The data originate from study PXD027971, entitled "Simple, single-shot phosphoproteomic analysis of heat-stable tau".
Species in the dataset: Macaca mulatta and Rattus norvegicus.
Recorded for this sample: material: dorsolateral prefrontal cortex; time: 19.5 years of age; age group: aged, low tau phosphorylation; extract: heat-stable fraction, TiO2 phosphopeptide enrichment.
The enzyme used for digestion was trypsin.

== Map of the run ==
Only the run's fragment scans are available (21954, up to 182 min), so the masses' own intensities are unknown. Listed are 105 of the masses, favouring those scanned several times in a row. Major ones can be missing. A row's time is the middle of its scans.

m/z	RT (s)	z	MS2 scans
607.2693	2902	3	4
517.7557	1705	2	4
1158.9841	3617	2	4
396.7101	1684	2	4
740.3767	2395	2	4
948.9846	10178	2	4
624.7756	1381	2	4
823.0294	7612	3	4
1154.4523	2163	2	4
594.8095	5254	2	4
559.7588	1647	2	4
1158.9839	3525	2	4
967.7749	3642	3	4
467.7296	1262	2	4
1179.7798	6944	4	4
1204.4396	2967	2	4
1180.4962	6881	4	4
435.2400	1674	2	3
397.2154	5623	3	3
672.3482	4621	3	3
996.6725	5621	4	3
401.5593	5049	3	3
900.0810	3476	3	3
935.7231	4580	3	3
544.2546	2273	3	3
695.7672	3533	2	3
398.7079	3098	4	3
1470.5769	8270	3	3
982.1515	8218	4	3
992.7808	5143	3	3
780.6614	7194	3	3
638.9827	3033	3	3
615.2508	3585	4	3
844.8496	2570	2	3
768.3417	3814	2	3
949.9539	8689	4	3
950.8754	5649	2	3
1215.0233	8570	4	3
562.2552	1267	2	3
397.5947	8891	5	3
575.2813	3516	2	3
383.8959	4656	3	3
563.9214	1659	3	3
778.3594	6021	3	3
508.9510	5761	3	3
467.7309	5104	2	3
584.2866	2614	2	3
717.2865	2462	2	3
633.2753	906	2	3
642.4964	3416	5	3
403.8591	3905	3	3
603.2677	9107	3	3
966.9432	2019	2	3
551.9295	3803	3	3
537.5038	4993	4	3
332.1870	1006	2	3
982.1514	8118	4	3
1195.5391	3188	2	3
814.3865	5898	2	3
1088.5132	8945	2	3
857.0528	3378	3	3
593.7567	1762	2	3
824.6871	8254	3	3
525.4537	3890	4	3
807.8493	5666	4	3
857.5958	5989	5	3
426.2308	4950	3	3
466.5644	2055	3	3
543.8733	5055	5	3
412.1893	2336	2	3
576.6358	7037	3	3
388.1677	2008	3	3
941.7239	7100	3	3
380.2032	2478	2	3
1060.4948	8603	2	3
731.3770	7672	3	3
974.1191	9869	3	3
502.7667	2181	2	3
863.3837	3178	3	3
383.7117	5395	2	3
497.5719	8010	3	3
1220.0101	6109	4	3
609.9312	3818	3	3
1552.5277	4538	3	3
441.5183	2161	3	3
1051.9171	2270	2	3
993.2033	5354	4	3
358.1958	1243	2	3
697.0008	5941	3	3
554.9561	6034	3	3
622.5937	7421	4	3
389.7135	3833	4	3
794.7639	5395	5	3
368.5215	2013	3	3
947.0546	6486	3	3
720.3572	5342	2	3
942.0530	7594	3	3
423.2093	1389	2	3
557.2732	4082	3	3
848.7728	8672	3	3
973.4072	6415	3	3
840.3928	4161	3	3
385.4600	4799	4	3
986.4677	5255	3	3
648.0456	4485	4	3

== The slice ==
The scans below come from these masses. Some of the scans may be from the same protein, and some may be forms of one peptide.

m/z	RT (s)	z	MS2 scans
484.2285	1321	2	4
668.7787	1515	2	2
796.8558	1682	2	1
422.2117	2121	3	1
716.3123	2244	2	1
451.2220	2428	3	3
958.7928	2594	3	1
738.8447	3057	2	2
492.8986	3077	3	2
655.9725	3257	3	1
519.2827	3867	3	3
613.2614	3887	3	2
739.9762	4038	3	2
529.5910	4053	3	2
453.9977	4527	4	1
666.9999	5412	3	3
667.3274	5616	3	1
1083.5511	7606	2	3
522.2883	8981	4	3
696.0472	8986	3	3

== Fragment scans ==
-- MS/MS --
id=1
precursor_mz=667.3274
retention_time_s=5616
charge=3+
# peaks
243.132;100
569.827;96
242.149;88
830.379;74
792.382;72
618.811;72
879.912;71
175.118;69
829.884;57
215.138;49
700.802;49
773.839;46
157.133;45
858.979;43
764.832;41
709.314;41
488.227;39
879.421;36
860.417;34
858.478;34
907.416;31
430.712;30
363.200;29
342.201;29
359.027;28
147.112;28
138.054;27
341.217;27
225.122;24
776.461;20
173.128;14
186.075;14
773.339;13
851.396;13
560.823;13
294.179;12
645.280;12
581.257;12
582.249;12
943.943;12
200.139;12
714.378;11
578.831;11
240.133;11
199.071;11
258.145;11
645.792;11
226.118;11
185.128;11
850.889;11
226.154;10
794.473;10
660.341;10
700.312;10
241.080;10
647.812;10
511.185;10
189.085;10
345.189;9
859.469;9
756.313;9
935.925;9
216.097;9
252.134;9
Match: IQVLQ(deam)QQADDAEERAER
Conf.: fairly confident
Identified fragments:
175.118 y1
225.122 b2-NH3
242.149 b2
341.217 b3
342.201 internal VLQ(deam)
430.712 y7^2
488.227 y8^2
581.257 y10^2
645.280 y11^2
660.341 y5
700.312 y12-H2O^2
700.802 y12-NH3^2
709.314 y12^2
764.832 y13-H2O^2
773.839 y13^2
830.379 y14^2
860.417 y7
879.912 y15^2
943.943 y16^2

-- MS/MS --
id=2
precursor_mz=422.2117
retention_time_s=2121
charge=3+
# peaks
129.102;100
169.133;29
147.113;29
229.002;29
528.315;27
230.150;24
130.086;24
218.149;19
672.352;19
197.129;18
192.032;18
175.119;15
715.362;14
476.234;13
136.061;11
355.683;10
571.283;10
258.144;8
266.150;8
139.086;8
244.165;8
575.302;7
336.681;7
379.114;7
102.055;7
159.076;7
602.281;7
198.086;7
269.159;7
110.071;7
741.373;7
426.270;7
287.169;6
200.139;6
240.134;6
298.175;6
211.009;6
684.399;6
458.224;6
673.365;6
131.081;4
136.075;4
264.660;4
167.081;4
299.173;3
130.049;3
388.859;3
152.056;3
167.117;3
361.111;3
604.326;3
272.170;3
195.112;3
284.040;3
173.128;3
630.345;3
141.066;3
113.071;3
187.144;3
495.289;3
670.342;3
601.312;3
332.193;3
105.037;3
Match: PVTKS(ph)PVEEAK
Conf.: confident
Identified fragments:
102.055 immonium E
129.102 y1-H2O
130.086 y1-NH3
147.113 y1
169.133 a2
197.129 b2
200.139 y2-H2O
218.149 y2
298.175 b3
336.681 y6^2
426.270 b4
458.224 y4-H2O
476.234 y4
495.289 b5-H3PO4
575.302 y5
672.352 y6
741.373 y7-H3PO4

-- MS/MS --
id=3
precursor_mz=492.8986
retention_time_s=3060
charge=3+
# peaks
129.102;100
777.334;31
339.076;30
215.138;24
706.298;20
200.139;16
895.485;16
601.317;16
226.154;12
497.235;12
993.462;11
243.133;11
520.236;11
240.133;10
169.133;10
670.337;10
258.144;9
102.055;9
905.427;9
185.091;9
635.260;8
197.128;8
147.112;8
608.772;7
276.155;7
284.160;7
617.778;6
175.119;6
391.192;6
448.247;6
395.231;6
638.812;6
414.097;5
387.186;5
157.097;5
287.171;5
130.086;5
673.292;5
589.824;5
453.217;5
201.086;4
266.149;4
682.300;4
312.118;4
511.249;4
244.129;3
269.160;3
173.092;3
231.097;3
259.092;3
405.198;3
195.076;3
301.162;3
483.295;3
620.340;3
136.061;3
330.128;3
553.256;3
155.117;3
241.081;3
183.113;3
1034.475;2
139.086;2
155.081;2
Match: LEEAEKAADESER
Conf.: confident
Identified fragments:
102.055 immonium E
175.119 y1
215.138 a2
243.133 b2
312.118 internal EEA-H2O
330.128 internal EEA
391.192 y3
453.217 y8^2
520.236 y4
553.256 y10^2
608.772 y11-H2O^2
617.778 y11^2
635.260 y5
673.292 y12-H2O^2
682.300 y12^2
706.298 y6
777.334 y7
905.427 y8
1034.475 y9

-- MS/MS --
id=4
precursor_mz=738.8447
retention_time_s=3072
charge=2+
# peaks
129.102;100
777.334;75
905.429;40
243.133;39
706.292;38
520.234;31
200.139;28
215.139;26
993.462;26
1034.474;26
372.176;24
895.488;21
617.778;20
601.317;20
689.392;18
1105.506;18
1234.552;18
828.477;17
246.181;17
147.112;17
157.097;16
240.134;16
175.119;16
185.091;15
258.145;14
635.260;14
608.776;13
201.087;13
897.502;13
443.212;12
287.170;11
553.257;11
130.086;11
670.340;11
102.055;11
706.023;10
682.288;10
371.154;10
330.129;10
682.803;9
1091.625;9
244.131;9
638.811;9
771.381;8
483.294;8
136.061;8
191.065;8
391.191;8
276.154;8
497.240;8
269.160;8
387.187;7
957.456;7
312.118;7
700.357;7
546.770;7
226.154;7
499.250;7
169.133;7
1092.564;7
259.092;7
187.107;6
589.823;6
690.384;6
Same neutral mass as scan 3, in a different charge state and at about the same time. Recurring here: scan 3's y4, y5, y6, y7, y8, y9, y10^2 and y11^2.
Match: LEEAEKAADESER
Conf.: confident
Identified fragments:
102.055 immonium E
175.119 y1
200.139 internal KA
201.087 internal EA
215.139 a2
240.134 internal EK-H2O
243.133 b2
258.145 internal EK
259.092 internal EE
312.118 internal EEA-H2O
330.129 internal EEA
372.176 b3
391.191 y3
443.212 b4
520.234 y4
553.257 y10^2
608.776 y11-H2O^2
617.778 y11^2
635.260 y5
700.357 b6
706.292 y6
771.381 b7
777.334 y7
905.429 y8
957.456 b9
1034.474 y9
1105.506 y10
1234.552 y11

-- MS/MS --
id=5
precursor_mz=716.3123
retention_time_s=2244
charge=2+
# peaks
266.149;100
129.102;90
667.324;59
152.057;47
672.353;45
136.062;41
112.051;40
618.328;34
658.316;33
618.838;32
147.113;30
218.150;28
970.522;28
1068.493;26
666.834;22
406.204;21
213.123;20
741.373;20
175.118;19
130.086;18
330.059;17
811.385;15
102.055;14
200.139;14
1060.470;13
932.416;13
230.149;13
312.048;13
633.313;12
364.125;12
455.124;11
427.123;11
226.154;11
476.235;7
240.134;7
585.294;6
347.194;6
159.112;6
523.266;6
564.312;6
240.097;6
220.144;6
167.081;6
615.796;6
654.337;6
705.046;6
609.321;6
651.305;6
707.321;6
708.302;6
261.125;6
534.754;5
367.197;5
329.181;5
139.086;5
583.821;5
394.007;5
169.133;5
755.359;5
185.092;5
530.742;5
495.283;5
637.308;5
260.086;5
Against scan 2, this peptide measures about 167.00 Da heavier. The peaks in common include scan 2's y1, y2, y4 and y6. Moved by the same mass: that scan's b2 to 364.125 (b3 here).
Match: S(ph)PVTKS(ph)PVEEAK
Conf.: confident
Identified fragments:
102.055 immonium E
129.102 y1-H2O
130.086 y1-NH3
147.113 y1
167.081 b2-H3PO4
200.139 y2-H2O
218.150 y2
266.149 b3-H3PO4
329.181 y3-H2O
347.194 y3
364.125 b3
367.197 b4-H3PO4
476.235 y4
495.283 b5-H3PO4
534.754 y9^2
583.821 y11-H3PO4^2
654.337 y6-H2O
667.324 prec-H3PO4^2
672.353 y6
707.321 prec-H2O^2
741.373 y7-H3PO4
970.522 y9-H3PO4
1068.493 y9

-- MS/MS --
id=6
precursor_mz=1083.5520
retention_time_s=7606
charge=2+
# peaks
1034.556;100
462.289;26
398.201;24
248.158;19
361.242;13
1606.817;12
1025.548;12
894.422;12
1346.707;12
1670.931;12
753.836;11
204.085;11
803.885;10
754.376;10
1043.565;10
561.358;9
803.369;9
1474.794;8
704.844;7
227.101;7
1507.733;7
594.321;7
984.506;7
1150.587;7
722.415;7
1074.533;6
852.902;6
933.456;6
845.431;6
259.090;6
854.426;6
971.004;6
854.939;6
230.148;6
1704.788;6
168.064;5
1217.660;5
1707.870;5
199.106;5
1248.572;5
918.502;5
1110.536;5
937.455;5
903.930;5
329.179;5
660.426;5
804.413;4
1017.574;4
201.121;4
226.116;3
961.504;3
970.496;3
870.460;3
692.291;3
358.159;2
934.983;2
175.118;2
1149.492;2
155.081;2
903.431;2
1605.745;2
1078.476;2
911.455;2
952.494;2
Match: KAES(ph)PVKEEAVEEVVTITK
Conf.: confident
Identified fragments:
201.121 internal VT
230.148 y2-H2O
248.158 y2
259.090 internal EE
329.179 b3
358.159 internal VEE
361.242 y3
398.201 b4-H3PO4
462.289 y4
561.358 y5
594.321 b6-H3PO4
660.426 y6
692.291 b6
704.844 b13-H3PO4^2
722.415 b7-H3PO4
753.836 b13^2
754.376 b14-H3PO4^2
803.369 b14^2
852.902 b15^2
854.426 b16-H3PO4^2
870.460 y16-H3PO4^2
894.422 b16-H2O^2
903.431 b16^2
903.930 b16^2 iso1
918.502 y8
934.983 y17-H3PO4^2
961.504 b18-H3PO4^2
970.496 y18-H3PO4^2
971.004 y18-H3PO4^2 iso1
1017.574 y9
1034.556 prec-H3PO4^2
1074.533 prec-H2O^2
1078.476 b9
1150.587 b11-H3PO4
1217.660 y11
1248.572 b11
1346.707 y12
1474.794 y13
1507.733 b14-H3PO4
1605.745 b14
1606.817 b15-H3PO4
1670.931 y15
1704.788 b15
1707.870 b16-H3PO4

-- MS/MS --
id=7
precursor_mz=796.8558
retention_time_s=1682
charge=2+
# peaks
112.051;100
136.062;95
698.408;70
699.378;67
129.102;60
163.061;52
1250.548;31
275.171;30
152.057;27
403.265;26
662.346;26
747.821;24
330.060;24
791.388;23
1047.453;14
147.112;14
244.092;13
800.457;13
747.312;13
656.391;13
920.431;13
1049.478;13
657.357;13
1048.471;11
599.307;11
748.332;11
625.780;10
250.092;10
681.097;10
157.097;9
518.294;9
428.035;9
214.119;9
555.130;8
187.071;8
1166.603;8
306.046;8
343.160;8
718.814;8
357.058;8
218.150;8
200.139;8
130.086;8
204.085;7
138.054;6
Match: VGGEGGSEEEGSDKGAK
Conf.: confident
Identified fragments:
129.102 a2
130.086 y1-NH3
147.112 y1
157.097 b2
200.139 y2-H2O
214.119 b3
218.150 y2
244.092 internal GGE
275.171 y3
343.160 b4
403.265 y4
518.294 y5
625.780 y13^2
662.346 y7
718.814 y15^2
747.312 y16^2
791.388 y8
920.431 y9
1049.478 y10
1250.548 y13

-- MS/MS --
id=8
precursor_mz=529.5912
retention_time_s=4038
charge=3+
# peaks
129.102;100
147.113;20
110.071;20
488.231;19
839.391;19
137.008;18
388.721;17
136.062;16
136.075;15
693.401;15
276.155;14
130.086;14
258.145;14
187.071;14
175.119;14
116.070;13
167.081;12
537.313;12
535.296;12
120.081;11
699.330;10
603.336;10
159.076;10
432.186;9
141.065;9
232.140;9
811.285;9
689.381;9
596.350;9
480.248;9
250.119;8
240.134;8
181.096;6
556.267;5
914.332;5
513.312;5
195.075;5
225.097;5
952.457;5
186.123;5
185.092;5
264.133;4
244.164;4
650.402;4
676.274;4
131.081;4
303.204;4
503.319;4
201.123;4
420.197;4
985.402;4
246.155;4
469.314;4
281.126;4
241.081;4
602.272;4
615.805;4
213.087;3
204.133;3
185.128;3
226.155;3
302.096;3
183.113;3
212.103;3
Match: KHSAILAS(ph)PNPDEK
Conf.: confident
Identified fragments:
110.071 immonium H
129.102 y1-H2O
130.086 y1-NH3
147.113 y1
258.145 y2-H2O
276.155 y2
420.197 y8-H3PO4^2
488.231 y4
537.313 b5
602.272 y5
650.402 b6
699.330 y6
839.391 y8-H3PO4

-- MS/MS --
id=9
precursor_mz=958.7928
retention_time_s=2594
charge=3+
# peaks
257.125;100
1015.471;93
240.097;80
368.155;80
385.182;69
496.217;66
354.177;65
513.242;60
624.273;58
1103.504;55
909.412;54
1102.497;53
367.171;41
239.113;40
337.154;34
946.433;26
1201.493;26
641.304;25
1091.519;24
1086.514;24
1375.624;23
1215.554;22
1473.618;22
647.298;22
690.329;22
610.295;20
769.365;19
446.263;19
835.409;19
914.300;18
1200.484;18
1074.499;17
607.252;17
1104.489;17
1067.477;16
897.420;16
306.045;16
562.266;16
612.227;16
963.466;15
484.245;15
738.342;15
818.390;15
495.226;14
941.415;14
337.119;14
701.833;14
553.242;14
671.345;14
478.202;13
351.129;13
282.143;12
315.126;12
Match: none found

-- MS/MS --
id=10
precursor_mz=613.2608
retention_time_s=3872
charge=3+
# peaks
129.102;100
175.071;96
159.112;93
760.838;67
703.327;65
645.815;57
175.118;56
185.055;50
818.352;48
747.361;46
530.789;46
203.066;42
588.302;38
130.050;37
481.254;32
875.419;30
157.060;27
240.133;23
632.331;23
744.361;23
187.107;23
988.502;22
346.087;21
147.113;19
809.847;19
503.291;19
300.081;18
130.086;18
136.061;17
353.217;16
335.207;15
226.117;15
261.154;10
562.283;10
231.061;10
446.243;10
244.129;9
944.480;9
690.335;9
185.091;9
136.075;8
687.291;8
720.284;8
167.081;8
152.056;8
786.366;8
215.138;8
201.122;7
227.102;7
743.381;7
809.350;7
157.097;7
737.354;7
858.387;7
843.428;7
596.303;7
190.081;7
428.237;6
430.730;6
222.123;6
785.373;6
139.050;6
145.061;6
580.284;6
Match: DSDDDDDVTVTVDRDR
Conf.: confident
Identified fragments:
175.071 a2
175.118 y1
185.055 b2-H2O
201.122 internal VT
203.066 b2
231.061 internal DD
300.081 b3-H2O
346.087 internal DDD
428.237 y3-H2O
430.730 y7^2
446.243 y3
481.254 y8^2
530.789 y9^2
588.302 y10^2
645.815 y11^2
703.327 y12^2
743.381 y6-H2O
744.361 y6-NH3
760.838 y13^2
809.350 y14-H2O^2
809.847 y14-NH3^2
818.352 y14^2
843.428 y7-NH3
944.480 y8-NH3

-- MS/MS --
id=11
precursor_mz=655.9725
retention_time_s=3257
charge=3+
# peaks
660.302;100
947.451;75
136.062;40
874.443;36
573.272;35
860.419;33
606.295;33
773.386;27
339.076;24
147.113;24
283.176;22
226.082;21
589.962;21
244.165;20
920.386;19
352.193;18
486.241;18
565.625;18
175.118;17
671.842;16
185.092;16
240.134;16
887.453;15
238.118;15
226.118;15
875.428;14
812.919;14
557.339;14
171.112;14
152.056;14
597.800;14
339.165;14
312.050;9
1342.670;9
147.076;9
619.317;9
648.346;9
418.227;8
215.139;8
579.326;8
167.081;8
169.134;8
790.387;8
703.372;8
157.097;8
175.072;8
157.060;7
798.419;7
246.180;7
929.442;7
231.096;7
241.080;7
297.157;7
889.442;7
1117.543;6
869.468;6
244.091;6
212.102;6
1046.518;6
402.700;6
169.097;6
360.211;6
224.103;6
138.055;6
Match: SSS(ph)PGKPQAVSSLSSSHSR
Conf.: fairly confident
Other possibilities: SS(ph)SPGKPQAVSSLSSSHSR (doubtful)
The doubt is over which residue is modified.
Identified fragments (top candidate):
147.076 a2
157.060 b2-H2O
171.112 internal AV
175.072 b2
175.118 y1
226.118 internal PQ
244.091 b3-H3PO4
283.176 internal PGK
297.157 internal PQA
486.241 y4
573.272 y5
579.326 internal PGKPQA
660.302 y6
671.842 y13^2
773.386 y7
812.919 y16^2
860.419 y8
920.386 b9
929.442 y9-H2O
947.451 y9
1046.518 y10
1117.543 y11
1342.670 y13

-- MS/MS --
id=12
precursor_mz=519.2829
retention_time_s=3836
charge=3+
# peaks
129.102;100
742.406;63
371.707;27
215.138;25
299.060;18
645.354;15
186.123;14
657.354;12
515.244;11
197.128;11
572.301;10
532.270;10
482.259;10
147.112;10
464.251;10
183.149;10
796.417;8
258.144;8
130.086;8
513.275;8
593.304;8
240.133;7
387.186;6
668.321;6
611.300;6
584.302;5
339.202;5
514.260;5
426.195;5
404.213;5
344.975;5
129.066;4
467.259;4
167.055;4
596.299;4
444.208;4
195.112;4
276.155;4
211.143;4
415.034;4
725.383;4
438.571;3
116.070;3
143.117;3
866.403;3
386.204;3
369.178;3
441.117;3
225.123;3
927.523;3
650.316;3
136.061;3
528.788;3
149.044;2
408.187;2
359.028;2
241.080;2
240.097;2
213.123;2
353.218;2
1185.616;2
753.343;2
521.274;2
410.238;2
Match: EIKEEGKPLQQEK
Conf.: confident
Identified fragments:
129.102 y1-H2O
130.086 y1-NH3
147.112 y1
183.149 internal PL-CO
186.123 internal GK
211.143 internal PL
215.138 a2
225.123 b2-H2O
258.144 y2-H2O
276.155 y2
339.202 internal PLQ
353.218 b3-H2O
371.707 y6^2
386.204 y3-H2O
387.186 y3-NH3
404.213 y3
438.571 y11^3
444.208 internal KEEG
467.259 internal PLQQ
482.259 b4-H2O
513.275 prec-H2O^3
514.260 y4-H2O
515.244 y4-NH3
528.788 y9^2
532.270 y4
584.302 y10-H2O^2
593.304 y10^2
596.299 internal PLQQE
611.300 b5-H2O
645.354 y5
657.354 y11^2
668.321 b6-H2O
725.383 y6-NH3
742.406 y6
796.417 b7-H2O
927.523 y8
1185.616 y10

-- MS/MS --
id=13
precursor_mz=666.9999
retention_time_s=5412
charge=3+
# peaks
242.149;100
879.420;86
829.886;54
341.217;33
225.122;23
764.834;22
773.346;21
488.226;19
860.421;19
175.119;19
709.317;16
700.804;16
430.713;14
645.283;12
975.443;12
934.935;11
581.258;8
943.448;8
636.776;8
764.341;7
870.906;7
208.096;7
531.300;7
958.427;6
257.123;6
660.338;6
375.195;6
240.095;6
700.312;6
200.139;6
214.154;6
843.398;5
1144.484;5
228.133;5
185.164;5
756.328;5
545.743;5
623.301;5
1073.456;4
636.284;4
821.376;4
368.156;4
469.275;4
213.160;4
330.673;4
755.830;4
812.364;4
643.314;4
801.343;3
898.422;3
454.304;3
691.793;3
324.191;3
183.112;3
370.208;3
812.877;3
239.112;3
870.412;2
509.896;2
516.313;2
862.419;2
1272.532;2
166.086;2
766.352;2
Relative to scan 1, this peptide measures about 0.98 Da lighter. The peaks in common include that scan's y1, y5, y7, y7^2, y8^2, y10^2, y11^2 and y12^2. Shifted by that mass, divided by the ion's charge: scan 1's y13^2 to 773.346, y14^2 to 829.886, y15^2 to 879.420, y16^2 to 943.448.
Match: IQVLQQQADDAEERAER
Conf.: confident
Identified fragments:
175.119 y1
185.164 internal VL-CO
200.139 internal QV-CO
213.160 internal VL
214.154 a2
225.122 b2-NH3
228.133 internal QV
242.149 b2
257.123 internal QQ
324.191 b3-NH3
330.673 y5^2
341.217 b3
370.208 internal LQQ
375.195 y3
430.713 y7^2
454.304 b4
469.275 internal QVLQ
488.226 y8^2
531.300 y4
545.743 y9^2
581.258 y10^2
636.284 y11-H2O^2
636.776 y11-NH3^2
643.314 y5-NH3
645.283 y11^2
660.338 y5
700.312 y12-H2O^2
700.804 y12-NH3^2
709.317 y12^2
764.341 y13-H2O^2
764.834 y13-NH3^2
773.346 y13^2
821.376 y14-NH3^2
829.886 y14^2
843.398 y7-NH3
860.421 y7
870.412 y15-H2O^2
870.906 y15-NH3^2
879.420 y15^2
934.935 y16-NH3^2
943.448 y16^2
958.427 y8-NH3
975.443 y8
1073.456 y9-NH3
1144.484 y10-NH3
1272.532 y11-NH3

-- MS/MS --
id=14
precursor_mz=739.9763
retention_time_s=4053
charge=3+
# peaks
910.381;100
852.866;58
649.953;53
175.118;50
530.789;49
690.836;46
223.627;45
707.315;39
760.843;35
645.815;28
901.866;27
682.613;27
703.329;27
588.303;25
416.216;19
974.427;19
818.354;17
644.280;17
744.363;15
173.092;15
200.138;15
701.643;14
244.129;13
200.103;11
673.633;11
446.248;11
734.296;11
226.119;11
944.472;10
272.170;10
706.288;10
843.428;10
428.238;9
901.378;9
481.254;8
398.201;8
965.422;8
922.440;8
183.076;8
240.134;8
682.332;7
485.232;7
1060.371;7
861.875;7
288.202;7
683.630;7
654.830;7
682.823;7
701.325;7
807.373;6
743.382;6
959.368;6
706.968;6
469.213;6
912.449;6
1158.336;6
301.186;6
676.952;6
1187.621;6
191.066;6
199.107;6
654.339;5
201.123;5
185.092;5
Against scan 10, the neutral mass is about 380.15 Da heavier. Recurring here: that scan's y3, y8^2, y9^2, y10^2, y11^2, y12^2, y13^2 and y14^2.
Match: TAKDS(ph)DDDDDVTVTVDRDR
Conf.: confident
Identified fragments:
173.092 b2
175.118 y1
200.138 internal AK
201.123 internal VT
223.627 y3^2
244.129 internal KD
301.186 b3
398.201 b4-H2O
416.216 b4
428.238 y3-H2O
446.248 y3
481.254 y8^2
485.232 b5-H3PO4
530.789 y9^2
588.303 y10^2
645.815 y11^2
682.613 y17^3
703.329 y12^2
706.288 y18^3
707.315 prec-H3PO4^3
734.296 prec-NH3^3
743.382 y6-H2O
744.363 y6-NH3
760.843 y13^2
818.354 y14^2
843.428 y7-NH3
852.866 y15-H3PO4^2
910.381 y16-H3PO4^2
944.472 y8-NH3
959.368 y16^2
974.427 y17-H3PO4^2
1060.371 b10-H3PO4
1158.336 b10

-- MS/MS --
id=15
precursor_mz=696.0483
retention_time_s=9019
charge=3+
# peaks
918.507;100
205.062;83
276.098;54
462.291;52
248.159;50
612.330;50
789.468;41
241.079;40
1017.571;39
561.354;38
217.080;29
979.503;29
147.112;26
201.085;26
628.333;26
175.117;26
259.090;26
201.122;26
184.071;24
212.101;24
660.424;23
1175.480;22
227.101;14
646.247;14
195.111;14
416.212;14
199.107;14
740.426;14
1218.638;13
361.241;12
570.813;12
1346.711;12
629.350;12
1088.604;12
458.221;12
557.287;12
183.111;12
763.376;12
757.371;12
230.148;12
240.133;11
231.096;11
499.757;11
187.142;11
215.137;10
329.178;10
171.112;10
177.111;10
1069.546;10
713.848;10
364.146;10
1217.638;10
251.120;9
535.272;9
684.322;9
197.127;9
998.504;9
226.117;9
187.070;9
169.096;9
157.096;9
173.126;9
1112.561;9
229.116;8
Against scan 6, the neutral mass is about 79.97 Da lighter. Recurring here: scan 6's y3, y4, y5, y6, y8, y9, y11 and y12. Moved by the same mass, divided by the ion's charge: scan 6's b6 to 612.330, b9 to 998.504, b13^2 to 713.848, b14^2 to 763.376.
Match: KAESPVKEEAVEEVVTITK
Conf.: confident
Identified fragments:
147.112 y1
171.112 internal AV
173.126 internal VT-CO
183.111 b2-NH3
187.142 internal TI-CO
197.127 internal PV
201.085 internal AE
201.122 internal VT
215.137 internal TI
217.080 internal ES
229.116 internal VE
230.148 y2-H2O
231.096 internal EE-CO
241.079 internal EE-H2O
248.159 y2
259.090 internal EE
329.178 b3
361.241 y3
416.212 b4
458.221 internal KEEA
462.291 y4
499.757 b9^2
535.272 b10^2
561.354 y5
612.330 b6
660.424 y6
713.848 b13^2
740.426 b7
763.376 b14^2
789.468 y7
918.507 y8
979.503 y18^2
998.504 b9
1017.571 y9
1069.546 b10
1088.604 y10
1217.638 y11
1218.638 y11 iso1
1346.711 y12

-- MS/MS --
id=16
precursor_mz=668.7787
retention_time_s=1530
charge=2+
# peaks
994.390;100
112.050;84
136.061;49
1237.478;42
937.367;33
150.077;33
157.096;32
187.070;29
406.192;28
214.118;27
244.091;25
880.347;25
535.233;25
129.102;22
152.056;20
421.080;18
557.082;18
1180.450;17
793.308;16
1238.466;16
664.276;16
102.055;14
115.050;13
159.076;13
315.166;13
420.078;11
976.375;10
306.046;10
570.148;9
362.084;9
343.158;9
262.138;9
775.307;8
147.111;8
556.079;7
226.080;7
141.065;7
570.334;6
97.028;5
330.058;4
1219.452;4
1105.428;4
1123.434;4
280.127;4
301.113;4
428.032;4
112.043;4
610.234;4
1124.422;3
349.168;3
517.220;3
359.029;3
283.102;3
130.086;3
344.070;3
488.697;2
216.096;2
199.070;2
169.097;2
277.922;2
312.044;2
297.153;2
Against scan 7, this peptide measures about 256.15 Da lighter. The peaks in common include that scan's b2, b3, b4 and y1. Moved by the same mass: that scan's y5 to 262.138 (y2 here), y7 to 406.192 (y4 here), y8 to 535.233 (y5 here), y9 to 664.276 (y6 here), y10 to 793.308 (y7 here).
Match: VGGEGGSEEEGSDK
Conf.: confident
Identified fragments:
102.055 immonium E
115.050 internal GG
129.102 a2
130.086 y1-NH3
147.111 y1
157.096 b2
159.076 internal GE-CO
187.070 internal GE
214.118 b3
226.080 internal GGE-H2O
244.091 internal GGE
262.138 y2
301.113 internal GGEG
315.166 a4
343.158 b4
349.168 y3
406.192 y4
488.697 y10-H2O^2
517.220 y5-H2O
535.233 y5
610.234 y13-H2O^2
664.276 y6
775.307 y7-H2O
793.308 y7
880.347 y8
937.367 y9
976.375 y10-H2O
994.390 y10
1105.428 y11-H2O
1123.434 y11
1180.450 y12
1219.452 y13-H2O
1237.478 y13

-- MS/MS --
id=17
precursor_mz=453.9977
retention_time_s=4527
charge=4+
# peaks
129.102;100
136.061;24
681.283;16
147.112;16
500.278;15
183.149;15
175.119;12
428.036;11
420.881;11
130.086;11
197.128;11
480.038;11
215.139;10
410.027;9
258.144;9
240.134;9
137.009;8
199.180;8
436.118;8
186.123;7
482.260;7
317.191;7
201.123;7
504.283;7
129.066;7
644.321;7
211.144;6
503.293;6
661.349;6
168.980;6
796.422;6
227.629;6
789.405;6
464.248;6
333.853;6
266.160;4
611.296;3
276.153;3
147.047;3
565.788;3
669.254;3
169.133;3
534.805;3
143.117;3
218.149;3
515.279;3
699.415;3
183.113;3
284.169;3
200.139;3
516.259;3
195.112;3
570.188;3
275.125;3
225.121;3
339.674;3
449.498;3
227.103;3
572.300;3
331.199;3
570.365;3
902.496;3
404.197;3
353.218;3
Compared with scan 12, this peptide measures about 257.13 Da heavier. Recurring here: that scan's y1 and y2. Moved by the same mass: scan 12's y3 to 661.349 (y5 here), y4 to 789.405 (y6 here), y5 to 902.496 (y7 here).
Match: EIKEEGKPLQQEKEK
Conf.: confident
Identified fragments:
129.102 y1-H2O
130.086 y1-NH3
147.112 y1
215.139 a2
225.121 b2-H2O
258.144 y2-H2O
276.153 y2
333.853 y8^3
353.218 b3-H2O
449.498 prec-H2O^4
482.260 b4-H2O
500.278 b4
515.279 y4-H2O
516.259 y4-NH3
611.296 b5-H2O
644.321 y5-NH3
661.349 y5
789.405 y6
796.422 b7-H2O
902.496 y7

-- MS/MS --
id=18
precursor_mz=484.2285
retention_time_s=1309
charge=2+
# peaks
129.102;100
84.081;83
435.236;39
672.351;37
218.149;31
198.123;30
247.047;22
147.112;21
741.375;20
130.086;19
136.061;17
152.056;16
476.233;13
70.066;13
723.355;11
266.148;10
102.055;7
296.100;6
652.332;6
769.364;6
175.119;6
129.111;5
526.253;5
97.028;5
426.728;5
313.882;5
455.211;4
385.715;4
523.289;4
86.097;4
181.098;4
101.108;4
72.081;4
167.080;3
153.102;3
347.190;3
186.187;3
Relative to scan 2, the neutral mass is about 297.17 Da lighter. Shared peaks include scan 2's y1, y2, y4 and y6.
Match: KS(ph)PVEEAK
Conf.: confident
Identified fragments:
70.066 immonium P
72.081 immonium V
84.081 immonium K-NH3
101.108 a1
102.055 immonium E
129.102 y1-H2O
130.086 y1-NH3
147.112 y1
198.123 b2-H3PO4
218.149 y2
296.100 b2
347.190 y3
435.236 prec-H3PO4^2
455.211 internal PVEE
476.233 y4
523.289 b5-H3PO4
652.332 b6-H3PO4
672.351 y6
741.375 y7-H3PO4

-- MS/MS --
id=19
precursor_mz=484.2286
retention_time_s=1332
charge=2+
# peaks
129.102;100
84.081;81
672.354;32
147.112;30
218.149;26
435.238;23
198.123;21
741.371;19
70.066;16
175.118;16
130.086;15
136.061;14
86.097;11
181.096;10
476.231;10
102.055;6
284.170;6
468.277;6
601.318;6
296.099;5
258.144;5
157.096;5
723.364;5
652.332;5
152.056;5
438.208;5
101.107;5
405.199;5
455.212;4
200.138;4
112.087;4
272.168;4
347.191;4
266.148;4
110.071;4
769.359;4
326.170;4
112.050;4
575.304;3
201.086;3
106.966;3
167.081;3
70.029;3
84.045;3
The same precursor as scan 18 and at about the same time. Shared peaks include that scan's b2, y1, y2, y3, y4 and y6.
Match: KS(ph)PVEEAK
Conf.: confident
Identified fragments:
70.066 immonium P
84.045 immonium E-H2O
84.081 immonium K-NH3
101.107 a1
102.055 immonium E
129.102 y1-H2O
130.086 y1-NH3
147.112 y1
198.123 b2-H3PO4
200.138 y2-H2O
201.086 internal EA
218.149 y2
296.099 b2
326.170 internal PVE
347.191 y3
435.238 prec-H3PO4^2
455.212 internal PVEE
476.231 y4
575.304 y5
652.332 b6-H3PO4
672.354 y6
723.364 b7-H3PO4
741.371 y7-H3PO4

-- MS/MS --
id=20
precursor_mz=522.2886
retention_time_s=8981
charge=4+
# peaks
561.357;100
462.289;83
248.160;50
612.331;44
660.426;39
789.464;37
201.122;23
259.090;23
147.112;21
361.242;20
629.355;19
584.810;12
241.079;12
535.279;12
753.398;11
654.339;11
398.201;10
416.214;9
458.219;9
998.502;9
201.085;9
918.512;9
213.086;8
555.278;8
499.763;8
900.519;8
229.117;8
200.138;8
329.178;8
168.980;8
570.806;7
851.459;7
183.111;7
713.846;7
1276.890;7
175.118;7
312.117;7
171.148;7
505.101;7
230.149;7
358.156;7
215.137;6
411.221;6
Same neutral mass as scan 15, at another charge. Recurring here: that scan's y1, y2, y3, y4, y5, y6, y7 and y8.
Match: KAESPVKEEAVEEVVTITK
Conf.: confident
Identified fragments:
147.112 y1
183.111 b2-NH3
200.138 b2
201.085 internal AE
201.122 internal VT
215.137 internal TI
229.117 internal VE
230.149 y2-H2O
241.079 internal EE-H2O
248.160 y2
259.090 internal EE
329.178 b3
358.156 internal VEE
361.242 y3
398.201 b4-H2O
416.214 b4
458.219 internal KEEA
462.289 y4
499.763 b9^2
535.279 b10^2
561.357 y5
584.810 b11^2
612.331 b6
654.339 internal PVKEEA
660.426 y6
713.846 b13^2
789.464 y7
851.459 b8-H2O
918.512 y8
998.502 b9

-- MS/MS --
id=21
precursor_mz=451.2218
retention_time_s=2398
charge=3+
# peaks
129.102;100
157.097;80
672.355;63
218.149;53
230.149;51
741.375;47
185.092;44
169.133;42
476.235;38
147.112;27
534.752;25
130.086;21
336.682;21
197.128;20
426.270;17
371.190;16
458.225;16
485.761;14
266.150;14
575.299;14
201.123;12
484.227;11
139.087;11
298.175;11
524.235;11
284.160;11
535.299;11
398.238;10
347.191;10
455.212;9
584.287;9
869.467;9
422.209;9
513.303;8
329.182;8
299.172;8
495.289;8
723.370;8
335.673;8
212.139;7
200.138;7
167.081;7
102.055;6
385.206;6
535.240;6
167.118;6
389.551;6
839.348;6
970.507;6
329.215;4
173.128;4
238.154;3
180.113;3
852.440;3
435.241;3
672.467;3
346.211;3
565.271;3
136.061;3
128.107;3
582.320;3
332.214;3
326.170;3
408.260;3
Relative to scan 5, the neutral mass is about 79.97 Da lighter. Shared peaks include scan 5's y1, y2, y3, y4, y6 and y9^2. Shifted by that mass: scan 5's b3 to 284.160.
Match: SPVTKS(ph)PVEEAK
Conf.: confident
Identified fragments:
102.055 immonium E
129.102 y1-H2O
130.086 y1-NH3
147.112 y1
157.097 a2
167.081 b2-H2O
169.133 internal PV-CO
185.092 b2
197.128 internal PV
200.138 y2-H2O
201.123 y2-NH3
212.139 internal TK-H2O
218.149 y2
230.149 internal TK
266.150 b3-H2O
284.160 b3
298.175 internal PVT
326.170 internal PVE
329.182 y3-H2O
329.215 internal VTK
336.682 y6^2
347.191 y3
371.190 y7-H3PO4^2
385.206 b4
422.209 y11^3
426.270 internal PVTK
435.241 y8-H3PO4^2
455.212 internal PVEE
458.225 y4-H2O
476.235 y4
484.227 y8^2
485.761 y9-H3PO4^2
495.289 b5-H2O
513.303 b5
534.752 y9^2
535.299 y10-H3PO4^2
575.299 y5
582.320 b6-H3PO4
584.287 y10^2
672.355 y6
741.375 y7-H3PO4
839.348 y7
869.467 y8-H3PO4

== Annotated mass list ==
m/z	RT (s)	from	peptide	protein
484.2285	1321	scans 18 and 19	KS(ph)PVEEAK	NEFM
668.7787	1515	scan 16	VGGEGGSEEEGSDK	NEFM
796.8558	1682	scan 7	VGGEGGSEEEGSDKGAK	NEFM
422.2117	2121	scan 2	PVTKS(ph)PVEEAK	NEFM
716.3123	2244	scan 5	S(ph)PVTKS(ph)PVEEAK	NEFM
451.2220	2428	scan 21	SPVTKS(ph)PVEEAK	NEFM
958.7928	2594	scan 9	unknown	-
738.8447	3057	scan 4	LEEAEKAADESER	TPM3 (or a close relative)
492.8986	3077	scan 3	LEEAEKAADESER	TPM3 (or a close relative)
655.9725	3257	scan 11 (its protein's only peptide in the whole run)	SSS(ph)PGKPQAVSSLSSSHSR (site uncertain)	AF4/FMR2 C-terminal homology domain-containing protein (G7MUB5) (rests on one peptide)
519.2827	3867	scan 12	EIKEEGKPLQQEK	NEFM
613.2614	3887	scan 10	DSDDDDDVTVTVDRDR	Stx1a
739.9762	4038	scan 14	TAKDS(ph)DDDDDVTVTVDRDR	Stx1a
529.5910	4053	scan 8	KHSAILAS(ph)PNPDEK	Stx1a
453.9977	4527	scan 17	EIKEEGKPLQQEKEK	NEFM
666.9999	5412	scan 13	IQVLQQQADDAEERAER	TPM3
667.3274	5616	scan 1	IQVLQ(deam)QQADDAEERAER	TPM3
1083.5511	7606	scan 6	KAES(ph)PVKEEAVEEVVTITK	NEFM
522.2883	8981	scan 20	KAESPVKEEAVEEVVTITK	NEFM
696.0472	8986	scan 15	KAESPVKEEAVEEVVTITK	NEFM

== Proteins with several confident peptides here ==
- Scans 1, 3, 4 and 13: 2 peptides of Tropomyosin alpha-3 chain isoform 4 (TPM3, H9EN02). These scans cover residues 14-30 and 77-89 of its 248 residues. 1 of the peptides could also come from a close relative.
- Scans 2, 5, 6, 7, 12, 15, 16, 17, 18, 19, 20 and 21: 8 peptides of Neurofilament medium polypeptide (NEFM, F6XT64). These scans cover residues 683-694, 736-754, 763-777 and 780-796 of its 919 residues.
- Scans 8, 10 and 14: 3 peptides of Syntaxin-1A (Stx1a, P32851, Rattus norvegicus). These scans cover residues 10-28 and 57-70 of its 288 residues.